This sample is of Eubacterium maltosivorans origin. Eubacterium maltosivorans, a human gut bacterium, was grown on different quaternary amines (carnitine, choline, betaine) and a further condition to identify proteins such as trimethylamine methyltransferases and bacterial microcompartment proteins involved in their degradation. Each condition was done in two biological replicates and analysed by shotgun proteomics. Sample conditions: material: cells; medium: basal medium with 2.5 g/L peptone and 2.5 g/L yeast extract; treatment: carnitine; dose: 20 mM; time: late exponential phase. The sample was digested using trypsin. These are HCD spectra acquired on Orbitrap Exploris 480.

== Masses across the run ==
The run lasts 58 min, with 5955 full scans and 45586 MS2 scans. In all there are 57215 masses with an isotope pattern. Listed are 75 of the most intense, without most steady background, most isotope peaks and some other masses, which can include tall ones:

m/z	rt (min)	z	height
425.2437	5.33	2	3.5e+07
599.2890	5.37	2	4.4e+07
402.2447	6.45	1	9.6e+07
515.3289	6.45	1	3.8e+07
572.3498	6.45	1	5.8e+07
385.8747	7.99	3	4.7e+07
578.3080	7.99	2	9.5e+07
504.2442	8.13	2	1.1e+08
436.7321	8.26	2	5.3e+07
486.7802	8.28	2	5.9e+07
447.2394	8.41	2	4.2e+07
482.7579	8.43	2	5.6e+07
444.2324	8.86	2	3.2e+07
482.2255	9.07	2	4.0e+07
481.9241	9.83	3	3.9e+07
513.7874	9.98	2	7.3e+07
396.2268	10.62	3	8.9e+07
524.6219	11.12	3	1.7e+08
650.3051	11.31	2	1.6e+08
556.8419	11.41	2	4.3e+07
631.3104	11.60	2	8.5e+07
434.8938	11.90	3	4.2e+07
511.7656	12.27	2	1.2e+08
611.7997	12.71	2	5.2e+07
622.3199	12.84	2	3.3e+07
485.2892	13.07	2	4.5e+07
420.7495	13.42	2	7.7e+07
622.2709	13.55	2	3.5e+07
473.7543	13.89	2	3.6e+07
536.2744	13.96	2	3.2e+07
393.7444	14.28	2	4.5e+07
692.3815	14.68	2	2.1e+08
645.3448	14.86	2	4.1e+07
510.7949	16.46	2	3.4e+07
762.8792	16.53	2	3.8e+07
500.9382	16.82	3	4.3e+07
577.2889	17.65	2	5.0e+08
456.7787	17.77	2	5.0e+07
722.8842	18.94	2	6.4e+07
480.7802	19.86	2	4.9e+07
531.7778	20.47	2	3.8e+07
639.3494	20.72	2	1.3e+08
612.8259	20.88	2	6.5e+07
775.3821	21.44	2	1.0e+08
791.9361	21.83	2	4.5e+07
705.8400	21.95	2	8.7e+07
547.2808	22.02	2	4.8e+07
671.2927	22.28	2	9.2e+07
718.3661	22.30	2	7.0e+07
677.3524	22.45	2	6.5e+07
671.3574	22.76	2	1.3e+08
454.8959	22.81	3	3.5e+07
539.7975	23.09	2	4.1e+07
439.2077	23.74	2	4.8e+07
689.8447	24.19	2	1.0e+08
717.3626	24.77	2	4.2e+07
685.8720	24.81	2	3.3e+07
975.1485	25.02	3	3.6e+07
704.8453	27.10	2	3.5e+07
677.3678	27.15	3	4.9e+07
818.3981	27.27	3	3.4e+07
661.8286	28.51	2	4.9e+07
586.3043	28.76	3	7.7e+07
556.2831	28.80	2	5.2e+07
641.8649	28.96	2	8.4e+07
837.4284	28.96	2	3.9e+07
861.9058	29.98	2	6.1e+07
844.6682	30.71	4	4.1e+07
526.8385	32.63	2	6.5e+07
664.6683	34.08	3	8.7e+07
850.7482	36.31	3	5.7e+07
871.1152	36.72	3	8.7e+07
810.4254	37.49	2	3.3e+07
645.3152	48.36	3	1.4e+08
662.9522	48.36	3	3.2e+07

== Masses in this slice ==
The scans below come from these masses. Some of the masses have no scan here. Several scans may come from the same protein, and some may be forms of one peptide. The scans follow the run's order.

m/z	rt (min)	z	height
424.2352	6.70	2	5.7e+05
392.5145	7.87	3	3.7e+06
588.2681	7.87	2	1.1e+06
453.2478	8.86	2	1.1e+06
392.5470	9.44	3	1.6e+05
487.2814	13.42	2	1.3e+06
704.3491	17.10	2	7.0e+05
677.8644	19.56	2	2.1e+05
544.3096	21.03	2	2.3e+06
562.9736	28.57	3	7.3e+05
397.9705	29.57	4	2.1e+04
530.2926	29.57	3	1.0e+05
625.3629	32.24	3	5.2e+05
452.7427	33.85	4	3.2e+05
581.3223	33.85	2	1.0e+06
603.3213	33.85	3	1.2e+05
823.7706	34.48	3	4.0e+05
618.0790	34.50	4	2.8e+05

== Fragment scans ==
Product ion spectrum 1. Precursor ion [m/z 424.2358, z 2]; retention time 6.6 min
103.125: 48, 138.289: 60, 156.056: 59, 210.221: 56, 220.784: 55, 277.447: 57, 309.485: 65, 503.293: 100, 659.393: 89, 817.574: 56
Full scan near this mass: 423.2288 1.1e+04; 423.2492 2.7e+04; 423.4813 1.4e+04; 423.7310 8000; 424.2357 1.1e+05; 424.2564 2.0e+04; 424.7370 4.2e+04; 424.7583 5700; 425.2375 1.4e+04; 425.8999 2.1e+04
Ranking:
1. TSGVIGTGR (confidence 90%)
Source protein: 2-hydroxyacid dehydrogenase (CPZ25_006790, A0A4P9C8S8)
Peak identities:
y(5): 503.293
y(7): 659.393

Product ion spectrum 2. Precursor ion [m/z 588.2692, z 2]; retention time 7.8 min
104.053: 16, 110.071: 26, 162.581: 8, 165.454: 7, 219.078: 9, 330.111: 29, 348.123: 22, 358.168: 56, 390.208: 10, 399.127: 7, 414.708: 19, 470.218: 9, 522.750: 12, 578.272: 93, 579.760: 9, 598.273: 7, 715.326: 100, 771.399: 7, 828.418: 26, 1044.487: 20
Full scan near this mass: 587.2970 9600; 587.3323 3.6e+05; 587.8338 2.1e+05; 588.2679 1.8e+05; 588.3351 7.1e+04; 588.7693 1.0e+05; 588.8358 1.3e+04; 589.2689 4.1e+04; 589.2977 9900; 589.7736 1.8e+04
Ranking:
1. MSEIHGMSQR (confidence 99%)
Source protein: Indolepyruvate oxidoreductase subunit beta (CPZ25_002835, A0A4P9C4P7)
Peak identities:
imm(M): 104.053
imm(H): 110.071
b(2): 219.078
b(3)-H2O: 330.111
b(3): 348.123
y(6)++: 358.168
y(3): 390.208
y(7)++: 414.708
y(8)-H2O++: 470.218
y(9)++: 522.750
y(5): 578.272
parent-NH3++: 579.760
b(5): 598.273
y(6): 715.326
y(7): 828.418
y(9): 1044.487

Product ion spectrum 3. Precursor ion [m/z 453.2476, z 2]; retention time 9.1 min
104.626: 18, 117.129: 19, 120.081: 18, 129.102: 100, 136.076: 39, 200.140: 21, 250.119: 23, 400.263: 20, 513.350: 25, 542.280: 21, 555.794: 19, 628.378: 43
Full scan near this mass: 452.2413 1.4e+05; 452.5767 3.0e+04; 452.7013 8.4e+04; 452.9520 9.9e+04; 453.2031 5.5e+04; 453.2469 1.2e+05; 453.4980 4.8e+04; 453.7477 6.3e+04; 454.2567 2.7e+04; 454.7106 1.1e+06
Ranking:
1. NYDLPKR (confidence 80%)
Source protein: Phenylalanine--tRNA ligase beta subunit (pheT, A0A4P9C4R1), if the peptide is right
Peak identities:
imm(Y): 136.076
a(2): 250.119
y(3): 400.263
y(4): 513.350
y(5): 628.378

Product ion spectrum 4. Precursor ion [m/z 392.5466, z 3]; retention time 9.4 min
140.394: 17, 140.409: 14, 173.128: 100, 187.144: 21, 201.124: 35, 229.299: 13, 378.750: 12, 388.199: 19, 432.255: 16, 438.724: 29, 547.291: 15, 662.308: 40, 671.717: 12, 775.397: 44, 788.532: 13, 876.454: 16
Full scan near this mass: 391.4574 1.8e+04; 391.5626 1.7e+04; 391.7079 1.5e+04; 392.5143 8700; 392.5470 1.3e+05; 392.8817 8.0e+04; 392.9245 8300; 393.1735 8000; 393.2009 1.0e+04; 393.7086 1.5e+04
Ranking:
1. TVVTLDDKER (confidence 99%)
Source protein: Phenylalanine--tRNA ligase beta subunit (pheT, A0A4P9C4R1)
Peak identities:
a(2): 173.128
b(2): 201.124
y(6)++: 388.199
y(3): 432.255
y(7)++: 438.724
y(4): 547.291
y(5): 662.308
y(6): 775.397
y(7): 876.454

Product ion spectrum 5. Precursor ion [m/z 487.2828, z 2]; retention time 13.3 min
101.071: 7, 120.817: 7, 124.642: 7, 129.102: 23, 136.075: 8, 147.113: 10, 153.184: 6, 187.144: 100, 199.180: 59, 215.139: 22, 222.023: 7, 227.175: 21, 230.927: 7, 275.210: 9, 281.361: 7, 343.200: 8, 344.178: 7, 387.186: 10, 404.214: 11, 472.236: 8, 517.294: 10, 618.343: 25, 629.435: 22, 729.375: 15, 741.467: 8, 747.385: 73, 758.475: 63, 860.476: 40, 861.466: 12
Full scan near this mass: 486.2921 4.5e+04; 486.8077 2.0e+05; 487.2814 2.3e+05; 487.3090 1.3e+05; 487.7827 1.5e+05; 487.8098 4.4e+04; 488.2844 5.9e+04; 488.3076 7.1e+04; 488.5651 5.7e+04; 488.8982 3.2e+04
Ranking:
1. ILETLQEK (confidence 99%)
Source protein: Indolepyruvate oxidoreductase subunit beta (CPZ25_002835, A0A4P9C4P7)
Peak identities:
imm(Q): 101.071
y(1)-H2O: 129.102
y(1): 147.113
int TL-CO: 187.144
a(2): 199.180
int TL: 215.139
b(2): 227.175
int TLQ: 343.200
int LET: 344.178
y(3)-NH3: 387.186
y(3): 404.214
int ETLQ: 472.236
y(4): 517.294
y(5): 618.343
y(6)-H2O: 729.375
y(6): 747.385
y(7): 860.476

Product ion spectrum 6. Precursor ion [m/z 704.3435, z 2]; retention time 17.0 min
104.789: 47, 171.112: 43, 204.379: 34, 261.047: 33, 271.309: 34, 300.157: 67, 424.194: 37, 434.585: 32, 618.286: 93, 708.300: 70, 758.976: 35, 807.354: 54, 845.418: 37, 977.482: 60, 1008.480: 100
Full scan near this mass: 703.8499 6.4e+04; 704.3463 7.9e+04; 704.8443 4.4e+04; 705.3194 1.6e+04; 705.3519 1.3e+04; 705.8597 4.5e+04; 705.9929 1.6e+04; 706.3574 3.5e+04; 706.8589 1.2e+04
Ranking:
1. SETLGIVGESGC[Propionamide]GK (confidence 35%)
Source protein: Dipeptide ABC transporter ATP-binding protein (CPZ25_008130, A0A4P9C706), if the peptide is right
Peak identities:
y(7): 708.300
y(8): 807.354
y(10): 977.482

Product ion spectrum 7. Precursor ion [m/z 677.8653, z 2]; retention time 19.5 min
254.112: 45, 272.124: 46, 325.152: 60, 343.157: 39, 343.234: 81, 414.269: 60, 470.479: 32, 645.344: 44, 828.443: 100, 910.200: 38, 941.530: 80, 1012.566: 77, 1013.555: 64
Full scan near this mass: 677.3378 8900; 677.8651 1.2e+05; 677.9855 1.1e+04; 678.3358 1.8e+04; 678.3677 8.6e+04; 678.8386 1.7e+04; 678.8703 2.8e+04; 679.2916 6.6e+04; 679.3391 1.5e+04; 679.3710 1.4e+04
Ranking:
1. EAAAALDEAVAPVK (confidence 90%)
Source protein: Phenylalanine--tRNA ligase beta subunit (pheT, A0A4P9C4R1)
Peak identities:
b(3)-H2O: 254.112
b(3): 272.124
b(4)-H2O: 325.152
b(4): 343.157
y(3): 343.234
y(4): 414.269
y(8): 828.443
y(9): 941.530
y(10): 1012.566

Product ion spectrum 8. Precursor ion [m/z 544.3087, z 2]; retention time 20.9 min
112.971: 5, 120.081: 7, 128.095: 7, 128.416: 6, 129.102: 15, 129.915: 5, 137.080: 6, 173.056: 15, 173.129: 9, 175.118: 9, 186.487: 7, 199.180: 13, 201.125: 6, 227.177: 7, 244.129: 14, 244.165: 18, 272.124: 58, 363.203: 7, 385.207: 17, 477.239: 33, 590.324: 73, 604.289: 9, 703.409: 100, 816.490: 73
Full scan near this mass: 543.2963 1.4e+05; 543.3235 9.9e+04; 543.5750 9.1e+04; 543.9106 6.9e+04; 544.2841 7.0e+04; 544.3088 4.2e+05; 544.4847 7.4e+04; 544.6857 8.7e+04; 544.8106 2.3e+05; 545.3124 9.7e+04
Ranking:
1. DGVILINTSR (confidence 99%)
Source protein: 2-hydroxyacid dehydrogenase (CPZ25_006790, A0A4P9C8S8)
Peak identities:
b(2): 173.056
y(1): 175.118
int IL-CO: 199.180
int IL: 227.177
a(3): 244.129
b(3): 272.124
y(3): 363.203
b(4): 385.207
y(4): 477.239
y(5): 590.324
y(6): 703.409
y(7): 816.490

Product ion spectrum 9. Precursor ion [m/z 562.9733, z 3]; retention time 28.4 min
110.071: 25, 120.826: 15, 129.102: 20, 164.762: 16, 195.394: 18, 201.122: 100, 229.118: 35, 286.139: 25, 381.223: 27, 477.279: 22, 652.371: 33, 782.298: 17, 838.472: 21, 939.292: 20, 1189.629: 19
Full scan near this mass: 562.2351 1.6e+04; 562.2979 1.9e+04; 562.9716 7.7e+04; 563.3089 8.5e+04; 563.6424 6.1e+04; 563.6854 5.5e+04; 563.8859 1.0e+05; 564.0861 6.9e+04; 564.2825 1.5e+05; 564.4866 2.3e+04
Ranking:
1. DLGVITSYSVIASPHK (confidence 90%)
Source protein: Propanediol utilization protein (CPZ25_010650, A0A4P9CF95)
Peak identities:
imm(H): 110.071
y(1)-H2O: 129.102
a(2): 201.122
b(2): 229.118
b(3): 286.139
y(3): 381.223
y(6): 652.371
y(8): 838.472
y(11): 1189.629

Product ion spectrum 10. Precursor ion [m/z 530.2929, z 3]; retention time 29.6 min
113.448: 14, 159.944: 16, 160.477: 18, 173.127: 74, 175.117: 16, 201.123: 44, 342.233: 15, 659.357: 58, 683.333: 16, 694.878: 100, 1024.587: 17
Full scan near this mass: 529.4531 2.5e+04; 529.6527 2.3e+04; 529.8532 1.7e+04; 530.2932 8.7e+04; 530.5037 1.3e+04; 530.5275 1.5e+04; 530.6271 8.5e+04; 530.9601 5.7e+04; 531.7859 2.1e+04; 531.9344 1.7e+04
Ranking:
1. SLAYSILFRHPER (confidence 90%)
Source protein: Phenylalanine--tRNA ligase beta subunit (pheT, A0A4P9C4R1)
Peak identities:
a(2): 173.127
y(1): 175.117
b(2): 201.123
y(10)++: 659.357
y(11)++: 694.878

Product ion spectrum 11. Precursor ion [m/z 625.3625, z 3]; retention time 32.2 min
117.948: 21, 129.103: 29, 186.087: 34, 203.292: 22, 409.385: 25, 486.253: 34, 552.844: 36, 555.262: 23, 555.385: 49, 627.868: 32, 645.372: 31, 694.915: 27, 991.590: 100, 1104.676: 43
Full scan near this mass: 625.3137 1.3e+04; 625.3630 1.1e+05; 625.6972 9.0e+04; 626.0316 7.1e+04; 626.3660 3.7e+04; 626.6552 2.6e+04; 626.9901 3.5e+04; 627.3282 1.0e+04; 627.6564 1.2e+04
Ranking:
1. VGDTLVGQIGEIHPLVVK (confidence 90%)
Source protein: Phenylalanine--tRNA ligase beta subunit (pheT, A0A4P9C4R1)
Peak identities:
a(2): 129.103
int GQ: 186.087
b(5): 486.253
y(10)++: 552.844
y(5): 555.385
y(13)++: 694.915
y(9): 991.590
y(10): 1104.676

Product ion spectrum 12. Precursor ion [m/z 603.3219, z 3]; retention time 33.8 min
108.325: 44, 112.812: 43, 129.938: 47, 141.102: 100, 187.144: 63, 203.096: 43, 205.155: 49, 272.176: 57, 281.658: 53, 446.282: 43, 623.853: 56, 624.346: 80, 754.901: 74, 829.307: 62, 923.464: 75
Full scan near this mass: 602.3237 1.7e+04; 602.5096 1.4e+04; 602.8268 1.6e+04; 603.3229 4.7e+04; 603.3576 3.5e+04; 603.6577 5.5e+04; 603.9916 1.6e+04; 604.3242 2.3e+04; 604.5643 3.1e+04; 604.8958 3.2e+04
Ranking:
1. LWFDPLLKEAGHEPR (confidence 90%)
Source protein: 2-hydroxyacid dehydrogenase (CPZ25_006790, A0A4P9C8S8)
Peak identities:
y(2): 272.176
y(11)++: 623.853
y(13)++: 754.901
y(8): 923.464

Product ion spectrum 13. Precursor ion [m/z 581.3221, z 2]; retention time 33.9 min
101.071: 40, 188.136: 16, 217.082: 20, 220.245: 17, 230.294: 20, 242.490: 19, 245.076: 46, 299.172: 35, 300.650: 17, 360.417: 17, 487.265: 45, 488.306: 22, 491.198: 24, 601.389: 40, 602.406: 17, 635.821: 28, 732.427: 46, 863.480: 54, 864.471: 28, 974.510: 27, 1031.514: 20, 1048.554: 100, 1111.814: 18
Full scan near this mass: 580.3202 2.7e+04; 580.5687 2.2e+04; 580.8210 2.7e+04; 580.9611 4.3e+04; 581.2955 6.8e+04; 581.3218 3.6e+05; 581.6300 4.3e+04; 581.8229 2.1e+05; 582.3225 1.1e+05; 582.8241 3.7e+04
Ranking:
1. IGQMMIDILK (confidence 99%)
Source protein: 2-hydroxyacid dehydrogenase (CPZ25_006790, A0A4P9C8S8)
Peak identities:
imm(Q): 101.071
b(3): 299.172
y(8)-H2O++: 487.265
y(4): 488.306
int MMID: 491.198
y(5): 601.389
y(6): 732.427
y(7): 863.480
y(8)-NH3: 974.510
y(9)-NH3: 1031.514
y(9): 1048.554

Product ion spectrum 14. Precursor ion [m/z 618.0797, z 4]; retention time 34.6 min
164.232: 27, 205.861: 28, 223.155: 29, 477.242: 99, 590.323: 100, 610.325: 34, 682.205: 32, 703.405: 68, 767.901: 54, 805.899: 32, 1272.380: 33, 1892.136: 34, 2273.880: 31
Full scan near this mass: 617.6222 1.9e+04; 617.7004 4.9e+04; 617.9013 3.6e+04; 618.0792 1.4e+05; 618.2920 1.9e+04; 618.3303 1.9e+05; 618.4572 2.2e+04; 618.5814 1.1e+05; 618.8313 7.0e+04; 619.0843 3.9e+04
Against scan 8, this peptide measures about 1381.69 Da heavier. Shared peaks include scan 8's y(4), y(5) and y(6).
Ranking:
1. HIINDQTIGMMKDGVILINTSR (confidence 60%)
Source protein: 2-hydroxyacid dehydrogenase (CPZ25_006790, A0A4P9C8S8), if the peptide is right
Peak identities:
a(2): 223.155
y(4): 477.242
y(5): 590.323
y(6): 703.405
y(14)++: 767.901

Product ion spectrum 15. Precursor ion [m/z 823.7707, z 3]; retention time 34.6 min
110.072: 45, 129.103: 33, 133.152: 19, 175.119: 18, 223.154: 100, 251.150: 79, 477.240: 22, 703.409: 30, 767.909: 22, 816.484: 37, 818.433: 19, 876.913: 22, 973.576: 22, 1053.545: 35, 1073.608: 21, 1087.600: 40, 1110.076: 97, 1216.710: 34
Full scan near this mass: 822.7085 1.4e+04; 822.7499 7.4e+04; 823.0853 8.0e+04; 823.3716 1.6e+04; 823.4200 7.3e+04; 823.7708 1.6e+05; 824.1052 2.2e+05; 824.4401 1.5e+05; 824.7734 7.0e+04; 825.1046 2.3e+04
Relative to scan 8, this peptide measures about 1381.69 Da heavier. Shared peaks include scan 8's y(1), y(4), y(6) and y(7).
Ranking:
1. HIINDQTIGMMKDGVILINTSR (confidence 90%)
Source protein: 2-hydroxyacid dehydrogenase (CPZ25_006790, A0A4P9C8S8)
Peak identities:
imm(H): 110.072
y(1): 175.119
a(2): 223.154
b(2): 251.150
y(4): 477.240
y(6): 703.409
y(14)++: 767.909
y(7): 816.484
y(19)++: 1053.545
y(10): 1087.600
y(20)++: 1110.076

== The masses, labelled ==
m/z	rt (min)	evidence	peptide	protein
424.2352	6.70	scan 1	TSGVIGTGR	2-hydroxyacid dehydrogenase (A0A4P9C8S8)
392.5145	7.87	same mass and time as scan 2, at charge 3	MSEIHGMSQR	Indolepyruvate oxidoreductase subunit beta (A0A4P9C4P7)
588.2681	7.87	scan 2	MSEIHGMSQR	Indolepyruvate oxidoreductase subunit beta (A0A4P9C4P7)
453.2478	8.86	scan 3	NYDLPKR (uncertain)	pheT, if the peptide is right
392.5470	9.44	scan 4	TVVTLDDKER	pheT
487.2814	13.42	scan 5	ILETLQEK	Indolepyruvate oxidoreductase subunit beta (A0A4P9C4P7)
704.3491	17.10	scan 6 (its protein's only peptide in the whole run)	SETLGIVGESGC[Propionamide]GK (only a guess)	Dipeptide ABC transporter ATP-binding protein (A0A4P9C706), if the peptide is right (rests on one peptide)
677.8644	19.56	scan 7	EAAAALDEAVAPVK	pheT
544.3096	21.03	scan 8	DGVILINTSR	2-hydroxyacid dehydrogenase (A0A4P9C8S8)
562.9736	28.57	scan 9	DLGVITSYSVIASPHK	Propanediol utilization protein (A0A4P9CF95)
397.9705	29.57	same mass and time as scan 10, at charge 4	SLAYSILFRHPER	pheT
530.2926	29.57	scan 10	SLAYSILFRHPER	pheT
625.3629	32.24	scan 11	VGDTLVGQIGEIHPLVVK	pheT
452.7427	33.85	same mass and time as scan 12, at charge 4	LWFDPLLKEAGHEPR	2-hydroxyacid dehydrogenase (A0A4P9C8S8)
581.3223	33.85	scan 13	IGQMMIDILK	2-hydroxyacid dehydrogenase (A0A4P9C8S8)
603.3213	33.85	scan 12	LWFDPLLKEAGHEPR	2-hydroxyacid dehydrogenase (A0A4P9C8S8)
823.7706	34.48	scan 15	HIINDQTIGMMKDGVILINTSR	2-hydroxyacid dehydrogenase (A0A4P9C8S8)
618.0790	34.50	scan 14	HIINDQTIGMMKDGVILINTSR (uncertain)	2-hydroxyacid dehydrogenase (A0A4P9C8S8), if the peptide is right

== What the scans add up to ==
- Scans 1, 8, 12, 13 and 15: 5 peptides of 2-hydroxyacid dehydrogenase (CPZ25_006790, A0A4P9C8S8). These scans cover residues 14-28, 146-164 and 210-231 of its 345 residues. Scan 14 may belong here too.
- Scans 2 and 5: 2 peptides of Indolepyruvate oxidoreductase subunit beta (CPZ25_002835, A0A4P9C4P7). These scans cover residues 36-45 and 116-123 of its 191 residues.
- Scans 4, 7, 10 and 11: 4 peptides of Phenylalanine--tRNA ligase beta subunit (pheT, A0A4P9C4R1). These scans cover residues 184-197, 294-303, 651-668 and 754-766 of its 794 residues. Scan 3 may belong here too.